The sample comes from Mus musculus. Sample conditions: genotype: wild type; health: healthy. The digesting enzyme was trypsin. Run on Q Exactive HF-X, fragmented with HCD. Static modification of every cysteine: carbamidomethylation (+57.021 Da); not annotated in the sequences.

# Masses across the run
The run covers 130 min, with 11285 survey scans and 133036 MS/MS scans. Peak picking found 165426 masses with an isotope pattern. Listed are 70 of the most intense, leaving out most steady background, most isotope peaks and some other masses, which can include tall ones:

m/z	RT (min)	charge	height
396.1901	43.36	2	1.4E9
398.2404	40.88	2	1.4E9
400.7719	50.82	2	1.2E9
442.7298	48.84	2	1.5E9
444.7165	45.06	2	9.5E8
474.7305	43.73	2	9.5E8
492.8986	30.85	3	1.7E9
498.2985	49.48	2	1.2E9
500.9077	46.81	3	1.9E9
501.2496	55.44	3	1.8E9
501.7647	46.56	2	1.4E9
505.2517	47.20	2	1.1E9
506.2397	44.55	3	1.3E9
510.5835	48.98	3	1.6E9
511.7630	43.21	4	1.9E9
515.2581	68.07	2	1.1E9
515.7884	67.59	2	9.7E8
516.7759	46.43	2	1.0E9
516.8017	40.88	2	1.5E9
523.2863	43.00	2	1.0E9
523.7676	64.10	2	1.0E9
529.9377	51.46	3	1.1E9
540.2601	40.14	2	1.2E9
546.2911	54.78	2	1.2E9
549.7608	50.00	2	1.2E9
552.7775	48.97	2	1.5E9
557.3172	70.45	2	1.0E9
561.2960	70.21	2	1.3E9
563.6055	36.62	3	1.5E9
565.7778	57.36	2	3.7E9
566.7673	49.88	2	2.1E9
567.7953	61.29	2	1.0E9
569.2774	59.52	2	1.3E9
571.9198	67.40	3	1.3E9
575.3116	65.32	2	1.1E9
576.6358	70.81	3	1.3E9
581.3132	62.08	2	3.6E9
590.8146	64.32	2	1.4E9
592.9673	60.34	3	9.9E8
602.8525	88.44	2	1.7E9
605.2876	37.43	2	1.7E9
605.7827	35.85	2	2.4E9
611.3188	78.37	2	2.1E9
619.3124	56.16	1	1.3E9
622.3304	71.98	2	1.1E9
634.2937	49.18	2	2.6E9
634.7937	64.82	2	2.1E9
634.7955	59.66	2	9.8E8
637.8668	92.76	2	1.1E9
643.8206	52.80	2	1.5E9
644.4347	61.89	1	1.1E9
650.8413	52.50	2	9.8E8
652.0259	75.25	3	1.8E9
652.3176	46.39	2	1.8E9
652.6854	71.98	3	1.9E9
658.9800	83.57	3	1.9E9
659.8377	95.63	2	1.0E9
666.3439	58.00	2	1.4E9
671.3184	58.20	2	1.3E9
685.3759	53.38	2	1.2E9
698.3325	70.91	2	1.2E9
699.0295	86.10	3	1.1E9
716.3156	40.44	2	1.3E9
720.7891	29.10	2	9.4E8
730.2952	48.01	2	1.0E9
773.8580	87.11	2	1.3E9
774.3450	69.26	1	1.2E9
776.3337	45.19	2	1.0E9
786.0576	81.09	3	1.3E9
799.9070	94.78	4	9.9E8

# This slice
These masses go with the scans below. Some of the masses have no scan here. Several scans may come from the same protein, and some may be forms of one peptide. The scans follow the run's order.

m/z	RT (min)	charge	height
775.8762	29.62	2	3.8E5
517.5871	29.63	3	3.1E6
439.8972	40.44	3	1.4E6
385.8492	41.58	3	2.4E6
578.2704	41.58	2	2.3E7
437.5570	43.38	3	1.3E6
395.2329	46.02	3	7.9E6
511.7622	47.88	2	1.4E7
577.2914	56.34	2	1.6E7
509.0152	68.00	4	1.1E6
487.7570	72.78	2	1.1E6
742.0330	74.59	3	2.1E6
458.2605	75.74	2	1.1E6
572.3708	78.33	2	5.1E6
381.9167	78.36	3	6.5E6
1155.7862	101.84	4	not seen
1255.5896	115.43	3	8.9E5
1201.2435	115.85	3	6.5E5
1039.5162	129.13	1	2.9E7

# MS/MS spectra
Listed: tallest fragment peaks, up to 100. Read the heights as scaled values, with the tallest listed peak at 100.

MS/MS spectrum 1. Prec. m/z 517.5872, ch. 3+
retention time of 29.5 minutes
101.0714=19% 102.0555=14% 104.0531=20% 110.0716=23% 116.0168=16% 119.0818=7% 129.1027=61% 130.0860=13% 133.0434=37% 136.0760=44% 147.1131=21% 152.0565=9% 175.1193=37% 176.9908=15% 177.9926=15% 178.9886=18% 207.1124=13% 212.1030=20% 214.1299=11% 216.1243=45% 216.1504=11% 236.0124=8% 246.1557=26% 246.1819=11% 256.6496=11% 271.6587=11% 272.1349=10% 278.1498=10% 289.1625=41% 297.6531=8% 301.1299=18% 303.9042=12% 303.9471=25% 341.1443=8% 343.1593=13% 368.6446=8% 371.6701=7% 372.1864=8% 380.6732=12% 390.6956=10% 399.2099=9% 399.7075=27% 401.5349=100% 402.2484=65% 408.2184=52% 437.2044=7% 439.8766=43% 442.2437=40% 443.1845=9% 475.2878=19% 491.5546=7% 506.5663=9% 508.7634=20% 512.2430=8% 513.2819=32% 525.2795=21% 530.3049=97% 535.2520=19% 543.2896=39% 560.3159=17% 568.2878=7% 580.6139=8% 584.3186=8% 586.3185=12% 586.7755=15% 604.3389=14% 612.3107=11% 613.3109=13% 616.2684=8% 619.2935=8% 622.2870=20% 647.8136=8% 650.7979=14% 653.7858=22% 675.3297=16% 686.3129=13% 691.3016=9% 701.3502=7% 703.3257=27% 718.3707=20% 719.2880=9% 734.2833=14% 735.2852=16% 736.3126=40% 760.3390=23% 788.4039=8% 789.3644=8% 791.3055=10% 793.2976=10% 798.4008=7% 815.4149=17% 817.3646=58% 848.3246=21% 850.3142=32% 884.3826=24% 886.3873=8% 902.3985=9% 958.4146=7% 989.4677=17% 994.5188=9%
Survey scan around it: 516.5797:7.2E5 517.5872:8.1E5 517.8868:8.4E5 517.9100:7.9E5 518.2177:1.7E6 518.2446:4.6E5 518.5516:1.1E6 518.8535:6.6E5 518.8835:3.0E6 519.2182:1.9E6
Match: KGEGYSNPNEGATVK (confidence 99%)
Source protein: Peptidyl-prolyl cis-trans isomerase FKBP5 (Fkbp5, Q64378)
Annotated peaks: immonium E at 102.06, y1-H2O at 129.10, y1-NH3 at 130.09, immonium Y at 136.08, y1 at 147.11, y2 at 246.18, int. PNE at 341.14, b4 at 372.19, y8-H2O++ at 399.21, y8-NH3++ at 399.71, y8++ at 408.22, y5 at 475.29, y10++ at 508.76, b5 at 535.25, y6-H2O at 586.32, y6 at 604.34, b6 at 622.29, y7-NH3 at 701.35, y14-NH3++ at 703.33, y7 at 718.37, b7-NH3 at 719.29, b7 at 736.31, y8-NH3 at 798.40, y8 at 815.41

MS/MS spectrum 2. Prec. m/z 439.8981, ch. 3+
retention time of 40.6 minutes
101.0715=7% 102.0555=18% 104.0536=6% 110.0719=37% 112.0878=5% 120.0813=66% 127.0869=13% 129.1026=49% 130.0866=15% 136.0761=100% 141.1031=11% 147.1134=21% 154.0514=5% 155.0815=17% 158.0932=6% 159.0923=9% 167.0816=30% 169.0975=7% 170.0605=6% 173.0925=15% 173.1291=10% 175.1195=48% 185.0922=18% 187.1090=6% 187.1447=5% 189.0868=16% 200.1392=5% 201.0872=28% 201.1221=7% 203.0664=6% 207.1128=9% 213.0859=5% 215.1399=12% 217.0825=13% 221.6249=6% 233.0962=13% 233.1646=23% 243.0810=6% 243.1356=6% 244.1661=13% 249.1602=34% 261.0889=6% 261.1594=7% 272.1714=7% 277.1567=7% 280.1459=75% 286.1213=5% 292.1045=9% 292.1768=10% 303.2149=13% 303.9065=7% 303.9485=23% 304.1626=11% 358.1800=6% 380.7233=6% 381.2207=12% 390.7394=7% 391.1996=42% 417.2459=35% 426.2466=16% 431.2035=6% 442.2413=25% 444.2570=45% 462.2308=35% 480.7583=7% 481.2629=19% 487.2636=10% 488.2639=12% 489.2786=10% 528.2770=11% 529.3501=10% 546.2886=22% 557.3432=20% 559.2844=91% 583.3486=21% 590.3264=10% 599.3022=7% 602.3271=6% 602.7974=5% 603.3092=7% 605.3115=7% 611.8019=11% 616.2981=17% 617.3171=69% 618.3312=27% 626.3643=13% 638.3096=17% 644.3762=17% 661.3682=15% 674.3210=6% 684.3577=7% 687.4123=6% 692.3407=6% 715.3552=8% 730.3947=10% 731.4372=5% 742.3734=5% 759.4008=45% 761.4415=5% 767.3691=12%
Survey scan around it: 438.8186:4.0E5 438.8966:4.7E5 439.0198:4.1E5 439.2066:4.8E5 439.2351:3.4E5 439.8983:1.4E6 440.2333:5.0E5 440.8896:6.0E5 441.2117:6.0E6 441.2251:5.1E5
Match: RLSSLSDPASER (confidence 99%)
Source protein: C-Cbl associated protein (Sorbs1, A0A1L7NR63)
Annotated peaks: immonium E at 102.06, immonium R-NH3 at 112.09, b2-NH3++ at 127.09, y1-NH3 at 158.09, y1 at 175.12, y5++ at 280.15, y2 at 304.16, y3 at 391.20, b4-H2O at 426.25, b4 at 444.26, y4 at 462.23, a5 at 529.35, b5 at 557.34, y5 at 559.28, b6-H2O at 626.36, b6 at 644.38, b7-NH3 at 742.37, b7 at 759.40

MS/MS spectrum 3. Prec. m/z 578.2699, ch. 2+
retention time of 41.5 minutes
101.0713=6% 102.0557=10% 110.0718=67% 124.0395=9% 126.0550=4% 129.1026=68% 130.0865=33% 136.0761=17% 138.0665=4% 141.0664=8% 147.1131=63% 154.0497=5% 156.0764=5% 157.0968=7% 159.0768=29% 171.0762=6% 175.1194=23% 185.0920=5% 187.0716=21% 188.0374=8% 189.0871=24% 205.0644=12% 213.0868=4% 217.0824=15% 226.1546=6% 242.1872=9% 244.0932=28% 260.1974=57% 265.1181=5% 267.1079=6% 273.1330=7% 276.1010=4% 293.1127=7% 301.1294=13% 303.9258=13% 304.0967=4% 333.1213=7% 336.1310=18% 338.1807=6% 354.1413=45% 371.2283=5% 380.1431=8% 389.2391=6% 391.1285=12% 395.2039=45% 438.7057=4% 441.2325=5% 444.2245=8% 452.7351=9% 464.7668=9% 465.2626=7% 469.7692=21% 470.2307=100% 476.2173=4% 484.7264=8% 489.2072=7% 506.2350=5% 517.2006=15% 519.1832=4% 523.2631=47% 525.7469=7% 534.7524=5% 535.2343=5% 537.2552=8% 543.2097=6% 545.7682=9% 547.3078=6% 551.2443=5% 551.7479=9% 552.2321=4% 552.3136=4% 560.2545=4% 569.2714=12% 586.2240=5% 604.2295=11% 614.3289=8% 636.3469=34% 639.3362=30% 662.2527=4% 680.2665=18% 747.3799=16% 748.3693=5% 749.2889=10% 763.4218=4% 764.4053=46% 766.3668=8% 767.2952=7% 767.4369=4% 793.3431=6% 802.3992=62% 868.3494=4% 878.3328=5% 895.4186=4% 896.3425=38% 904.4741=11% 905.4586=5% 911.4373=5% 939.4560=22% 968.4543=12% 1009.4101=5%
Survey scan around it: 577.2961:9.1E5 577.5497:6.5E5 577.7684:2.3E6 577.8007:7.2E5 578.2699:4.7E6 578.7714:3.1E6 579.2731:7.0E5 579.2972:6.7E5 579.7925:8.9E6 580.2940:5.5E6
Match: SEHYSYELK (confidence 99%)
Source protein: Beta-hexosaminidase subunit beta (Hexb, P20060)
Annotated peaks: immonium E at 102.06, immonium H at 110.07, y1-H2O at 129.10, y1-NH3 at 130.09, immonium Y at 136.08, y1 at 147.11, a2 at 189.09, b2 at 217.08, y2-H2O at 242.19, y2 at 260.20, int. YE-CO at 265.12, int. EH at 267.11, int. HY-CO at 273.13, int. YE at 293.11, int. HY at 301.13, b3-H2O at 336.13, b3 at 354.14, y3-H2O at 371.23, int. SYE at 380.14, y3 at 389.24, y7++ at 470.23, a4 at 489.21, b4 at 517.20, y8-H2O++ at 525.75, y8++ at 534.75, int. YSYE at 543.21, precursor-H2O++ at 569.27, b5-H2O at 586.22, b5 at 604.23, y5 at 639.34, b6-H2O at 749.29, b6 at 767.30, y6 at 802.40, a7 at 868.35, b7-H2O at 878.33, b7 at 896.34, y7 at 939.46, b8 at 1009.41

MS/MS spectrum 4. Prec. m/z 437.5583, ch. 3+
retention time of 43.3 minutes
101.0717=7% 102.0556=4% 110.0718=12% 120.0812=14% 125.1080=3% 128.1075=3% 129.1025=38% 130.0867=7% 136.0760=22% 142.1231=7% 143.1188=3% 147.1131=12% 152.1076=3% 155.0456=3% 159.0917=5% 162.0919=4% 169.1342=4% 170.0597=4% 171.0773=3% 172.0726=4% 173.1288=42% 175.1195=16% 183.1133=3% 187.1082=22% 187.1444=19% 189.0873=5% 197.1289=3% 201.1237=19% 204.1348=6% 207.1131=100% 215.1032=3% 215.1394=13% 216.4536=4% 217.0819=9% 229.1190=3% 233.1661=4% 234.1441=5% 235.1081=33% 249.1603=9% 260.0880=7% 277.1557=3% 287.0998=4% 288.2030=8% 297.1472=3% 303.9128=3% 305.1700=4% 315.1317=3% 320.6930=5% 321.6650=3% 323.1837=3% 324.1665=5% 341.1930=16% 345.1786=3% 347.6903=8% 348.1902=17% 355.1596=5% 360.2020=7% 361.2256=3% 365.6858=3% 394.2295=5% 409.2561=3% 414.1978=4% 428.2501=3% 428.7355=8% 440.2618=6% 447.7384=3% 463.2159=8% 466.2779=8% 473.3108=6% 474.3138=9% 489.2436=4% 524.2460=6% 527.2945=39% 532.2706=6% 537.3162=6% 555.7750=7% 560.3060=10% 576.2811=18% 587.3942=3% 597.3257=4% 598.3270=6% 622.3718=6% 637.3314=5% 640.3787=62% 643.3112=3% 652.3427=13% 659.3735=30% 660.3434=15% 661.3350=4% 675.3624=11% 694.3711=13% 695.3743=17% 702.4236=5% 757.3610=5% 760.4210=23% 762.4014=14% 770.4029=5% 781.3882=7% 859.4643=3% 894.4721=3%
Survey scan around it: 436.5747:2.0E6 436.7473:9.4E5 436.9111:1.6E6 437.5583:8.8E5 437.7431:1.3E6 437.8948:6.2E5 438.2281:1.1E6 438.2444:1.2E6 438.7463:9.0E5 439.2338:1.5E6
Match: TVTDLEN[Deamidated]AYKR (confidence 95%)
Source protein: Beta-hexosaminidase subunit beta (Hexb, P20060)
Annotated peaks: immonium E at 102.06, immonium Y at 136.08, a2 at 173.13, y1 at 175.12, b2-H2O at 183.11, b2 at 201.12, y7++ at 447.74, y3 at 466.28, y4 at 537.32, y9++ at 555.78, y5 at 652.34, y6 at 781.39, y7 at 894.47

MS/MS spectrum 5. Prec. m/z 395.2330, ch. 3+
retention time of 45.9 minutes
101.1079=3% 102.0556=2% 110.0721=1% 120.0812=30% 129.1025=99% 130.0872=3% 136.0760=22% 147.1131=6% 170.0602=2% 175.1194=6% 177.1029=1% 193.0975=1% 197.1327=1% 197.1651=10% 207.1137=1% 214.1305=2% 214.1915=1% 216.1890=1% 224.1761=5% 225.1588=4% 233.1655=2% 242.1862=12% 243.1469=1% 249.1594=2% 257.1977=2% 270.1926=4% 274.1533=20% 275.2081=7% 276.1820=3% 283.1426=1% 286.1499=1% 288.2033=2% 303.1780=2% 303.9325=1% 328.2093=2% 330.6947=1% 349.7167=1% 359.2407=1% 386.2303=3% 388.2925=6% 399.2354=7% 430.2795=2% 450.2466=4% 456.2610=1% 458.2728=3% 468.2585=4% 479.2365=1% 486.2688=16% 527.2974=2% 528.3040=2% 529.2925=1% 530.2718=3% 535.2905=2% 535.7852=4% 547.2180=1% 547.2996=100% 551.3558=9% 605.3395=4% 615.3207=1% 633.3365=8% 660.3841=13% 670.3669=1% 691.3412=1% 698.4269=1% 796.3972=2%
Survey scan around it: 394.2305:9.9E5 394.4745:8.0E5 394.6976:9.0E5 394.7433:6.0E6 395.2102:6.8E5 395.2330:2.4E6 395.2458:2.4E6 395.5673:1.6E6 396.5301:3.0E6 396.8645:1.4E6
Match: RLESFYIKK (confidence 99%)
Source protein: Beta-hexosaminidase subunit beta (Hexb, P20060)
Annotated peaks: immonium K at 101.11, immonium E at 102.06, immonium F at 120.08, y1-H2O at 129.10, y1-NH3 at 130.09, immonium Y at 136.08, y1 at 147.11, y2-H2O at 257.20, b2 at 270.19, y2 at 275.21, y4++ at 276.18, y5++ at 349.72, y3 at 388.29, b3 at 399.24, a4 at 458.27, b4-H2O at 468.26, b4 at 486.27, y4 at 551.36, a5 at 605.34, b5-H2O at 615.32, b5 at 633.34, y5 at 698.43, b6 at 796.40

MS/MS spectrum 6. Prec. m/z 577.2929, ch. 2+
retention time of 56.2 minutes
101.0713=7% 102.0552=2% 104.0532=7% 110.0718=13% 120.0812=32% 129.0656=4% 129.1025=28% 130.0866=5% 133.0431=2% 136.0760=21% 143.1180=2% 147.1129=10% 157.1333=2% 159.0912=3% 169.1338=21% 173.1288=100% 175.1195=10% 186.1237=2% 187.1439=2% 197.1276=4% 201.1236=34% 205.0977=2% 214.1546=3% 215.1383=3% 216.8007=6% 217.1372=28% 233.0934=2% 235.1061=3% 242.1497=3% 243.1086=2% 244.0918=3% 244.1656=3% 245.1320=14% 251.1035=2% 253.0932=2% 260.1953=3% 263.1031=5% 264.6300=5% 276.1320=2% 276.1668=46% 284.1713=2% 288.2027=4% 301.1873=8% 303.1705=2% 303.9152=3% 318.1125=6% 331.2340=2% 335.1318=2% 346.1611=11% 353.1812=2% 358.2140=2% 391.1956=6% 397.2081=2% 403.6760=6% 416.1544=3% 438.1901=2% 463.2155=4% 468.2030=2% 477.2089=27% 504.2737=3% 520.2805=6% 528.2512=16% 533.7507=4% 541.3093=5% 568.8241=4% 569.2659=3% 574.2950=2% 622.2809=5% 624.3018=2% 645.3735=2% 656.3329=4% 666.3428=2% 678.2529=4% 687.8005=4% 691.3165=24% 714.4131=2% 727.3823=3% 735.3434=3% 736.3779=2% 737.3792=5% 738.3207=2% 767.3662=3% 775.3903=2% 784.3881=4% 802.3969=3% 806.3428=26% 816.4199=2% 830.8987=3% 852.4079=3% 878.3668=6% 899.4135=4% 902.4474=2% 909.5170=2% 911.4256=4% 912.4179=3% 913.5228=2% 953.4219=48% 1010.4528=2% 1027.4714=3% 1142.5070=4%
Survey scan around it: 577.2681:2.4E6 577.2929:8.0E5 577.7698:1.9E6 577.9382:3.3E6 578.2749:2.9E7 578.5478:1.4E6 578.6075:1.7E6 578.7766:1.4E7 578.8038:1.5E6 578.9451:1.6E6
Against scan 4, the neutral mass is about 157.08 Da lighter. The peaks in common include scan 4's b2. Shifted by that mass: scan 4's y6 to 624.30 (y5 here), y7 to 737.38 (y6 here).
Match: TVTDLENAYK (confidence 99%)
Source protein: Beta-hexosaminidase subunit beta (Hexb, P20060)
Annotated peaks: immonium E at 102.06, y1-H2O at 129.10, y1-NH3 at 130.09, immonium Y at 136.08, y1 at 147.11, a2 at 173.13, b2 at 201.12, y5 at 624.30, y6 at 737.38, y7 at 852.41

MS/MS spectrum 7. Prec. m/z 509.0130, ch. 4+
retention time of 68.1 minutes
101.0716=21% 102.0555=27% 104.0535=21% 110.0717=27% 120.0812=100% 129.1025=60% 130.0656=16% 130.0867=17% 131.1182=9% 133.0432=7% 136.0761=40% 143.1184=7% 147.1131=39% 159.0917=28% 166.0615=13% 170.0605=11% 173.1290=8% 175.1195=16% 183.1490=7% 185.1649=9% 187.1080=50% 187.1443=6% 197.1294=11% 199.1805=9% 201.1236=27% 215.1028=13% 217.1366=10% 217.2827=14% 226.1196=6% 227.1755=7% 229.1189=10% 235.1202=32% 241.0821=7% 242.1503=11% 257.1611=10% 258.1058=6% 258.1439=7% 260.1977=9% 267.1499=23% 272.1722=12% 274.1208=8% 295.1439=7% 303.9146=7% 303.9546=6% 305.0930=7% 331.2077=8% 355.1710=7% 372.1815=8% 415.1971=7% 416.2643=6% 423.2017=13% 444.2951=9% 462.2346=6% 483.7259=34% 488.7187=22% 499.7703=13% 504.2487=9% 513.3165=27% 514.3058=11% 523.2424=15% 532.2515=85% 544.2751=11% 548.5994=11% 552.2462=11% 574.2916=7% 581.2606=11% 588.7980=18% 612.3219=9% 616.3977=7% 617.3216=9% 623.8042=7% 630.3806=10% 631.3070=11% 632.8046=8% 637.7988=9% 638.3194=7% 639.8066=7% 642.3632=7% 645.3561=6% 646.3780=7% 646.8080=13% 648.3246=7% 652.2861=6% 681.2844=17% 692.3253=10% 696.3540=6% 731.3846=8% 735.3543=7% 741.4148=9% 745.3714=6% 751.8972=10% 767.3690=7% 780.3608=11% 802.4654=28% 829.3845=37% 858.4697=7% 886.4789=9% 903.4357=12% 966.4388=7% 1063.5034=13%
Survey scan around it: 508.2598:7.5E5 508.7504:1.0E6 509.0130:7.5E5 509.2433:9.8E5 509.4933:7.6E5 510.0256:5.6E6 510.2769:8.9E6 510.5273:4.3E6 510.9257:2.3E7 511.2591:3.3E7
Match: ICGSLTLQHHMLEPIQR (confidence 90%)
Source protein: FYVE, RhoGEF and PH domain-containing protein 4 (Fgd4, Q91ZT5)
Annotated peaks: immonium Q at 101.07, immonium E at 102.06, immonium M at 104.05, immonium H at 110.07, immonium C(cam) at 133.04, y1 at 175.12, y4++ at 257.16, b2 at 274.12, y3 at 416.26, y4 at 513.32, b10++ at 574.29, b11-NH3++ at 631.31, b11++ at 639.81, y5 at 642.36, b12++ at 696.35, y12++ at 751.90, y7 at 886.48

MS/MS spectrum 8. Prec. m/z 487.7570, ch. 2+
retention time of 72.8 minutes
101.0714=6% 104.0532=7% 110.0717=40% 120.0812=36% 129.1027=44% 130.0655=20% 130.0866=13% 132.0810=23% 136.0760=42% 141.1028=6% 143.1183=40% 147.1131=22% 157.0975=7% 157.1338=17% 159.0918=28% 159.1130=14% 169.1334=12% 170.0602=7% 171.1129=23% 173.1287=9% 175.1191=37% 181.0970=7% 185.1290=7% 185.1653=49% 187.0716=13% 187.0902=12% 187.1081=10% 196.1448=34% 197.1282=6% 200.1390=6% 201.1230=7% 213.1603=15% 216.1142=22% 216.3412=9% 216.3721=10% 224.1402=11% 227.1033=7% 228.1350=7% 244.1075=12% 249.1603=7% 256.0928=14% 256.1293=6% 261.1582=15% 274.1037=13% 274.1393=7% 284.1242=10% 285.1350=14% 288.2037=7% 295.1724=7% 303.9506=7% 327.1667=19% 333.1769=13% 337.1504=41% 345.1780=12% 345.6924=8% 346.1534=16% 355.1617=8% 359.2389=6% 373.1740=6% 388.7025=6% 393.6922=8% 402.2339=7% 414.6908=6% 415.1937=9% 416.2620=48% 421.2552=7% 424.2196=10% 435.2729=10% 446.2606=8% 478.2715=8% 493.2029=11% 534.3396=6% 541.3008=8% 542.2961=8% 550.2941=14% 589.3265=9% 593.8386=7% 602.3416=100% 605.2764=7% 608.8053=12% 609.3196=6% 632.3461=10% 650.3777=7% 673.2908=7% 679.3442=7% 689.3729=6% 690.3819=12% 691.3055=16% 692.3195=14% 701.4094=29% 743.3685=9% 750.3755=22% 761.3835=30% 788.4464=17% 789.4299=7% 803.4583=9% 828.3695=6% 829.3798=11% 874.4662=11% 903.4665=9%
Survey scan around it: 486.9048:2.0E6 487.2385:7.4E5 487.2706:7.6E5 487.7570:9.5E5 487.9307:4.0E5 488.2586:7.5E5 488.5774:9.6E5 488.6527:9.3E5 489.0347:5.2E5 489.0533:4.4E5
Match: AN[Deamidated]SVWGALR (confidence 99%)
Source protein: Beta-hexosaminidase subunit beta (Hexb, P20060)
Annotated peaks: immonium W at 159.09, y1 at 175.12, b2 at 187.07, b3-H2O at 256.09, b3 at 274.10, y2 at 288.20, a4 at 345.18, b4-H2O at 355.16, y3 at 359.24, b4 at 373.17, y4 at 416.26, y5 at 602.34, y6 at 701.41, y7 at 788.45, y8 at 903.47

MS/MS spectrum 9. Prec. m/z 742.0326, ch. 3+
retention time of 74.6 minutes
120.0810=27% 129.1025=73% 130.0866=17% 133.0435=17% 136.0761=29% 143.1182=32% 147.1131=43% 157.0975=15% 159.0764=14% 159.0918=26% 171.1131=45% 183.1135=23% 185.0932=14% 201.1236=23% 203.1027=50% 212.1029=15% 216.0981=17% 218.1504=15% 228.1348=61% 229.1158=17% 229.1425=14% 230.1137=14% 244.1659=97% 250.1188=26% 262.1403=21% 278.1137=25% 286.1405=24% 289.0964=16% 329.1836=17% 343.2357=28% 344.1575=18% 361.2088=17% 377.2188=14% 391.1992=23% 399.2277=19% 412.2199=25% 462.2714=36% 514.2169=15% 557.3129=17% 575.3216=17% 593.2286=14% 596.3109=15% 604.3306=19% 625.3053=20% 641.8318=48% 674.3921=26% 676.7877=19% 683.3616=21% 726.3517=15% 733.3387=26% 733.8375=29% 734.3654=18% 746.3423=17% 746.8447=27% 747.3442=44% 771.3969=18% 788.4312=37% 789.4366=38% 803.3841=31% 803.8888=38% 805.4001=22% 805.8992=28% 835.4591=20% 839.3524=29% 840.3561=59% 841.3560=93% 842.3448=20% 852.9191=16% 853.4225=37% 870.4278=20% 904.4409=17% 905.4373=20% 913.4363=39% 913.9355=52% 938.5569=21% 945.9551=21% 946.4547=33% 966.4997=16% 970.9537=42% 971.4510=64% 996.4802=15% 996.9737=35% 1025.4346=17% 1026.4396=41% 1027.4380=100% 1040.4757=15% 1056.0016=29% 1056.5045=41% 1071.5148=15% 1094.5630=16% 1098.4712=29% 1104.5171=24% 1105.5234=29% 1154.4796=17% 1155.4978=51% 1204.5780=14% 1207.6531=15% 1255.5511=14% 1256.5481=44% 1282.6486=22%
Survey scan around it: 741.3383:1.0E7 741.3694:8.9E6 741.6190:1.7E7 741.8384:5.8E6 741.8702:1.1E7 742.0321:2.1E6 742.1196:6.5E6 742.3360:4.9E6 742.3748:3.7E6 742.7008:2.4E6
Match: LGLDSEEDYYTPQRVDVPK (confidence 99%)
Source protein: Serine/threonine-protein kinase Nek9 (Nek9, Q8K1R7)
Annotated peaks: y1-H2O at 129.10, y1-NH3 at 130.09, immonium Y at 136.08, a2 at 143.12, y1 at 147.11, b2 at 171.11, y2 at 244.17, int. GLD at 286.14, y3 at 343.24, b4 at 399.23, y11++ at 683.36, y13++ at 805.40, y13++ isotope at 805.90, b8-H2O at 841.36, y15-H2O++ at 904.44, y15++ at 913.44, y15++ isotope at 913.94, y16++ at 970.95, y16++ isotope at 971.45, y18++ at 1056.00, y18++ isotope at 1056.50
Probable second peptide in the scan: KTFPTVNPSTGEVICQVAEGNKEDVDK, charge 4, m/z 741.37; its peaks: y2 at 262.14, y3 at 361.21, b3 at 377.22, b5 at 575.32, b6 at 674.39, b7 at 788.43, y10 at 1104.52

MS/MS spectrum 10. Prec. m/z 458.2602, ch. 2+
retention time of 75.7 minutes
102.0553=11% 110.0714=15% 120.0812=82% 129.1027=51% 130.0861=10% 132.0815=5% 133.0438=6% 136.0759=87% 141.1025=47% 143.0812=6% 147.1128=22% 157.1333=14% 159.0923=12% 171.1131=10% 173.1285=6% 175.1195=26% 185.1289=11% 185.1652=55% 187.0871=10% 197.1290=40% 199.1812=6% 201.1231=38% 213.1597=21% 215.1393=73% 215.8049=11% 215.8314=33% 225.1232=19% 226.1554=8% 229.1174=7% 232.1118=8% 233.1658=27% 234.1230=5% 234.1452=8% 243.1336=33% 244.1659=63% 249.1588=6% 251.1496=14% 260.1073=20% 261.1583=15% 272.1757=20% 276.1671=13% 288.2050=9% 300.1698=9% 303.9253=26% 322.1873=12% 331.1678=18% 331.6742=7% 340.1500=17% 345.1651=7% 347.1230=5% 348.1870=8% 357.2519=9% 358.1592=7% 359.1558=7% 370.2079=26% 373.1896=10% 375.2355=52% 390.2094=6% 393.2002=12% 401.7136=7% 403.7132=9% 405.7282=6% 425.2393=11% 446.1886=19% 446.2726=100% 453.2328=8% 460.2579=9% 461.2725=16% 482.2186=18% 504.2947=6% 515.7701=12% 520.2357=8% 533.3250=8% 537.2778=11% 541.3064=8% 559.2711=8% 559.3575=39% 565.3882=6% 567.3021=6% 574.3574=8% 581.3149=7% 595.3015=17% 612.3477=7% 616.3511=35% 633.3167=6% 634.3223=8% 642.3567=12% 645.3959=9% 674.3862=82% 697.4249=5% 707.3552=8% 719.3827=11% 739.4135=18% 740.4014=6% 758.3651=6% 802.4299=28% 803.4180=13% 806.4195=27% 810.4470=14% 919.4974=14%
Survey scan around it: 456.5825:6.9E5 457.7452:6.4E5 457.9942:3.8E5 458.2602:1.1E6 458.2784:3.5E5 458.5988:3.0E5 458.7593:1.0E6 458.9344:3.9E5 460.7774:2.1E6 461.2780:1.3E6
Match: IWCVIPK (confidence 90%)
Source protein: FYVE, RhoGEF and PH domain-containing protein 4 (Fgd4, Q91ZT5)
Annotated peaks: y1-H2O at 129.10, y1-NH3 at 130.09, immonium C(cam) at 133.04, y1 at 147.11, immonium W at 159.09, y2-H2O at 226.16, y2 at 244.17, a2 at 272.18, b2 at 300.17, y3 at 357.25, y6-NH3++ at 393.20, y6++ at 401.71, b4 at 559.27, y5 at 616.35, y6 at 802.43
Probable second peptide in the scan: IHACLYFIAPTGHSLK, charge 4, m/z 457.75; its peaks: b2 at 251.15, b3 at 322.19, b4 at 482.22, y5 at 541.31, b5 at 595.30, y6 at 642.36, y7 at 739.41, b6 at 758.37, y8 at 810.45

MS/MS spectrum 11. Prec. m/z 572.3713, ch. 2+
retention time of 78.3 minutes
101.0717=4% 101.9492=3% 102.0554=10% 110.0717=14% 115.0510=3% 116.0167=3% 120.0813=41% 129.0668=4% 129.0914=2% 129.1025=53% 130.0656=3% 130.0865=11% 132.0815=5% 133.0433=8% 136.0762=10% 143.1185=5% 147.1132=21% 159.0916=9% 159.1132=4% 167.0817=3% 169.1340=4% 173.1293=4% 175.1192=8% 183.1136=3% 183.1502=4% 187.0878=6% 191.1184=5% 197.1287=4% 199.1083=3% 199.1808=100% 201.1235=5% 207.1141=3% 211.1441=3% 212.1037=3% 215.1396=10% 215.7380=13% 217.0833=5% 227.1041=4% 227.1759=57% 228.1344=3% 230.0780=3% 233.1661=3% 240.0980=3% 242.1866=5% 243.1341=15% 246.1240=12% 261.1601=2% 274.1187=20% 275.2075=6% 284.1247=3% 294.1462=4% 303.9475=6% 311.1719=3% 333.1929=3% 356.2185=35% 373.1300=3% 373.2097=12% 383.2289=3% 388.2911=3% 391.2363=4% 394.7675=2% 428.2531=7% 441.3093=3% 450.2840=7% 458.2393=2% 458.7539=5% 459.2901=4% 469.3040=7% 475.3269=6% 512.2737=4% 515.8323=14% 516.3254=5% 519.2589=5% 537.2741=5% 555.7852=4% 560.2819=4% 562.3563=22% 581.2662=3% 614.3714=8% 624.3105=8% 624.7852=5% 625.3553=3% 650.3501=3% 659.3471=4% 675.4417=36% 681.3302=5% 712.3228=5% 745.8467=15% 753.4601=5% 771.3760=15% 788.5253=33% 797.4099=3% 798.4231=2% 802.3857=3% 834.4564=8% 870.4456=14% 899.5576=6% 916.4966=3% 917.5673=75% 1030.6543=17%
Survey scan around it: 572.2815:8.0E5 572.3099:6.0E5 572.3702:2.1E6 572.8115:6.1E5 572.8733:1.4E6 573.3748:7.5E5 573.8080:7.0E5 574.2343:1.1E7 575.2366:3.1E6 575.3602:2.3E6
Match: ILEIISSLKK (confidence 99%)
Source protein: Beta-hexosaminidase subunit beta (Hexb, P20060)
Annotated peaks: immonium E at 102.06, y1-H2O at 129.10, y1-NH3 at 130.09, y1 at 147.11, int. IS-CO at 173.13, int. IS-H2O at 183.11, a2 at 199.18, int. IS at 201.12, int. LE-CO at 215.14, b2 at 227.18, int. LK at 242.19, int. LE at 243.13, y2 at 275.21, b3 at 356.22, y3 at 388.29, y7++ at 394.77, a4 at 441.31, y8-H2O++ at 450.28, y8++ at 459.29, b4 at 469.30, y4 at 475.33, y9++ at 515.83, y5 at 562.36, y6 at 675.44, y7 at 788.53, y8-H2O at 899.56, y8 at 917.57, y9 at 1030.65

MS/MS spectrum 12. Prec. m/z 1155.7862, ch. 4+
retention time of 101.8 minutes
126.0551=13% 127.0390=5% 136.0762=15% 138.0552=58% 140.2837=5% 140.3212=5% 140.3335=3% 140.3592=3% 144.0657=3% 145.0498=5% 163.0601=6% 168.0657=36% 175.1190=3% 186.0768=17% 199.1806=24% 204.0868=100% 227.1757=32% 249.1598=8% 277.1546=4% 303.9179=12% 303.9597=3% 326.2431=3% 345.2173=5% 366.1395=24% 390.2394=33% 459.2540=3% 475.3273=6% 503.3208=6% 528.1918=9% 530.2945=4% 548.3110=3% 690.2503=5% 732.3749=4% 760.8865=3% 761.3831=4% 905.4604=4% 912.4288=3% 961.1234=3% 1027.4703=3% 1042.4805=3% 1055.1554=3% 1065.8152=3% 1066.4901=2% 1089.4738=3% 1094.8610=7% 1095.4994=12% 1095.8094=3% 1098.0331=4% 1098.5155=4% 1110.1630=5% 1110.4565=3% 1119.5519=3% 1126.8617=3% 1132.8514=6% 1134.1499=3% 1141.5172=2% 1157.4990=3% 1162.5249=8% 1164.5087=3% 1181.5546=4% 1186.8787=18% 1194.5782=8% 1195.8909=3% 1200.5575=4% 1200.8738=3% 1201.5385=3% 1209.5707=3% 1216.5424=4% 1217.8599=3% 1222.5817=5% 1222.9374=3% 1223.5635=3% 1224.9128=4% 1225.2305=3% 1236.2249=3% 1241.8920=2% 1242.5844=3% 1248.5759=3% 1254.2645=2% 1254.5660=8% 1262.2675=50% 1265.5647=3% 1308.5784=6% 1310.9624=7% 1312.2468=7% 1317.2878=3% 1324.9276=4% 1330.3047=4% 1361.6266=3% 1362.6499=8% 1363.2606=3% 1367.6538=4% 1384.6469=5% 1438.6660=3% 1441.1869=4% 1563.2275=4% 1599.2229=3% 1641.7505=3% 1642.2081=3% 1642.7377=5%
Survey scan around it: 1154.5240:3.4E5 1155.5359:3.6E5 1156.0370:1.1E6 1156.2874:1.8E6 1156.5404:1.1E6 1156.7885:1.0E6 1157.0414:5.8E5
Match: LLYISAEDFSIDHSPN[Glycan:HexNAc2Hex3Fuc1]STAGPSCSLLQEAFRR (confidence 90%)
Source protein: Beta-hexosaminidase subunit beta (Hexb, P20060)
Annotated peaks: immonium Y at 136.08, HexNAc fragment oxonium at 138.06, HexNAc fragment oxonium at 144.07, HexNAc-2H2O oxonium at 168.07, y1 at 175.12, HexNAc-H2O oxonium at 186.08, a2 at 199.18, HexNAc oxonium at 204.09, b2 at 227.18, int. LY-CO at 249.16, int. LY at 277.15, HexHexNAc oxonium at 366.14, b3 at 390.24, a4 at 475.33, b4 at 503.32, Hex2HexNAc oxonium at 528.19, y12++ at 732.37, y13++ at 760.89, y13++ isotope at 761.38, b8 at 905.46, Y0+++ at 1194.58, Y1+++ at 1262.27, Y1+Fuc+++ at 1310.96

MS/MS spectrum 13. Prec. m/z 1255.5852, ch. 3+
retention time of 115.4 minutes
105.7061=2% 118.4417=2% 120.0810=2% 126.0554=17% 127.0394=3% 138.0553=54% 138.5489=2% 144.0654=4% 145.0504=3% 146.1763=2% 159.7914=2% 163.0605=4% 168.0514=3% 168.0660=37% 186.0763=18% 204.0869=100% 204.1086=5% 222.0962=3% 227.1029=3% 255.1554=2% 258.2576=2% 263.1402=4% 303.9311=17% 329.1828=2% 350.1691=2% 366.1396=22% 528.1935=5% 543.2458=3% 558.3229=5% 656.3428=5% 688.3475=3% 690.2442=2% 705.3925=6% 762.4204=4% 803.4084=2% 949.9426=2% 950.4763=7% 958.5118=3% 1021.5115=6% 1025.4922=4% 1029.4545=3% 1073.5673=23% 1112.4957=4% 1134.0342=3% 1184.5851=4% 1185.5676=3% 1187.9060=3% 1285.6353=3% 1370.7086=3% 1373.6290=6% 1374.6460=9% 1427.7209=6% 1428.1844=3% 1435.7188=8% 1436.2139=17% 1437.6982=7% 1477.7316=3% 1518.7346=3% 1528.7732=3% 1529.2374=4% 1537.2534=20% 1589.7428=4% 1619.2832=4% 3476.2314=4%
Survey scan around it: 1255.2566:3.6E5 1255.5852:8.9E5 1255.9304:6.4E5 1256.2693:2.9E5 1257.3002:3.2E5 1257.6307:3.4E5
Match: TKTQVFGPVDPTVN[Glycan:HexNAc2Hex3]TTYAFFNTFFK selected as M+2 (confidence 90%)
Source protein: Beta-hexosaminidase subunit beta (Hexb, P20060)
Annotated peaks: immonium F at 120.08, HexNAc fragment oxonium at 138.06, HexNAc fragment oxonium at 144.07, HexNAc-2H2O oxonium at 168.07, HexNAc-H2O oxonium at 186.08, HexNAc oxonium at 204.09, y4-NH3++ at 263.14, int. TQV at 329.18, HexHexNAc oxonium at 366.14, Hex2HexNAc oxonium at 528.19, b5 at 558.32, y5 at 656.34, b6 at 705.39, b7 at 762.42, y6 at 803.41, y7 at 950.48, y8 at 1021.51, b10 at 1073.57, y9 at 1184.59, y10 at 1285.64, b13 at 1370.71, Y0++ at 1435.72, Y0++ isotope at 1436.21, Y1++ at 1537.25

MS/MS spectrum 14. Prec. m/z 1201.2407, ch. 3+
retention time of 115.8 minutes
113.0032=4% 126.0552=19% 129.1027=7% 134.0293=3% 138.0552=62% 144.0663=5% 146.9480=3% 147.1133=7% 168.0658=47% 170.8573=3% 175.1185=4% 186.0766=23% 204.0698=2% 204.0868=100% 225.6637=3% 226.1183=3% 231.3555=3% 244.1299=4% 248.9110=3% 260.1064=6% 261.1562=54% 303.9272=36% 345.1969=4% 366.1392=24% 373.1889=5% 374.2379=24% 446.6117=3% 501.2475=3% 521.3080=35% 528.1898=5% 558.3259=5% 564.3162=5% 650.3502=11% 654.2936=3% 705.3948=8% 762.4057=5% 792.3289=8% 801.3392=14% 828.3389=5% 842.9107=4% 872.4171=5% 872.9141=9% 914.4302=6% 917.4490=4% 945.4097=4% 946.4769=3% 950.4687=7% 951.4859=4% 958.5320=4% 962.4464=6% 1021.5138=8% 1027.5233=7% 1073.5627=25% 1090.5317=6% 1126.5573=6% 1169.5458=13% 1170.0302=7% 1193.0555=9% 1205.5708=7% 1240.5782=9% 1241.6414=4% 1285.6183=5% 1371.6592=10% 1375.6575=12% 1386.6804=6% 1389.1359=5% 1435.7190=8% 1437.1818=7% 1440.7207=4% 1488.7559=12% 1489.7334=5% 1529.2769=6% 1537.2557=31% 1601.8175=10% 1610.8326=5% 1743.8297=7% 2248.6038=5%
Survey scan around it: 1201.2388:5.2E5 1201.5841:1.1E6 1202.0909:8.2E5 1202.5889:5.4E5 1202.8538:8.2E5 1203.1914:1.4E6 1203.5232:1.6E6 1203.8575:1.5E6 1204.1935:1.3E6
Match: TKTQVFGPVDPTVN[Glycan:HexNAc2Hex2]TTYAFFNTFFK selected as M+1 (confidence 90%)
Source protein: Beta-hexosaminidase subunit beta (Hexb, P20060)
Annotated peaks: y1-H2O at 129.10, HexNAc fragment oxonium at 138.06, HexNAc fragment oxonium at 144.07, y1 at 147.11, HexNAc-2H2O oxonium at 168.07, HexNAc-H2O oxonium at 186.08, HexNAc oxonium at 204.09, HexHexNAc oxonium at 366.14, Hex2HexNAc oxonium at 528.19, b5 at 558.33, b6 at 705.39, b7 at 762.41, y7 at 950.47, b9 at 958.53, y8 at 1021.51, b10 at 1073.56, y10 at 1285.62, y11 at 1386.68, Y0++ at 1435.72, Y1++ at 1537.26

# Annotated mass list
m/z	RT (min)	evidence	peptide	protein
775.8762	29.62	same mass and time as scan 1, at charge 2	KGEGYSNPNEGATVK	Fkbp5
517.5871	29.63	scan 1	KGEGYSNPNEGATVK	Fkbp5
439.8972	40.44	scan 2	RLSSLSDPASER	Sorbs1
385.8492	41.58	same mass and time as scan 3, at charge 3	SEHYSYELK	Hexb
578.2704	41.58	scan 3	SEHYSYELK	Hexb
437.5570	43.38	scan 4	TVTDLEN[Deamidated]AYKR	Hexb
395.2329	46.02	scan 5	RLESFYIKK	Hexb
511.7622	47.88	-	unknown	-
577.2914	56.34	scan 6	TVTDLENAYK	Hexb
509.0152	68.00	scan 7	ICGSLTLQHHMLEPIQR	Fgd4
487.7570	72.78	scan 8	AN[Deamidated]SVWGALR	Hexb
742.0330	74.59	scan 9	LGLDSEEDYYTPQRVDVPK	Nek9
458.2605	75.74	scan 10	IWCVIPK	Fgd4
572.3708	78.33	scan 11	ILEIISSLKK	Hexb
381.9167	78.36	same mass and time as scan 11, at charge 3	ILEIISSLKK	Hexb
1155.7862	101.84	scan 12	LLYISAEDFSIDHSPN[Glycan:HexNAc2Hex3Fuc1]STAGPSCSLLQEAFRR	Hexb
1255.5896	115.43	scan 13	TKTQVFGPVDPTVN[Glycan:HexNAc2Hex3]TTYAFFNTFFK selected as M+2	Hexb
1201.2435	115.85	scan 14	TKTQVFGPVDPTVN[Glycan:HexNAc2Hex2]TTYAFFNTFFK selected as M+1	Hexb
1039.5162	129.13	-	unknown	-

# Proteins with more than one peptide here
- Scans 3, 4, 5, 6, 8, 11, 12, 13 and 14: 8 peptides of Beta-hexosaminidase subunit beta (Hexb, P20060). These scans cover residues 48-79, 141-149, 293-317, 361-379, 405-413 and 497-507 of its 536 residues.
- Scans 7 and 10: 2 peptides of FYVE, RhoGEF and PH domain-containing protein 4 (Fgd4, Q91ZT5). These scans cover residues 335-351 and 662-668 of its 766 residues.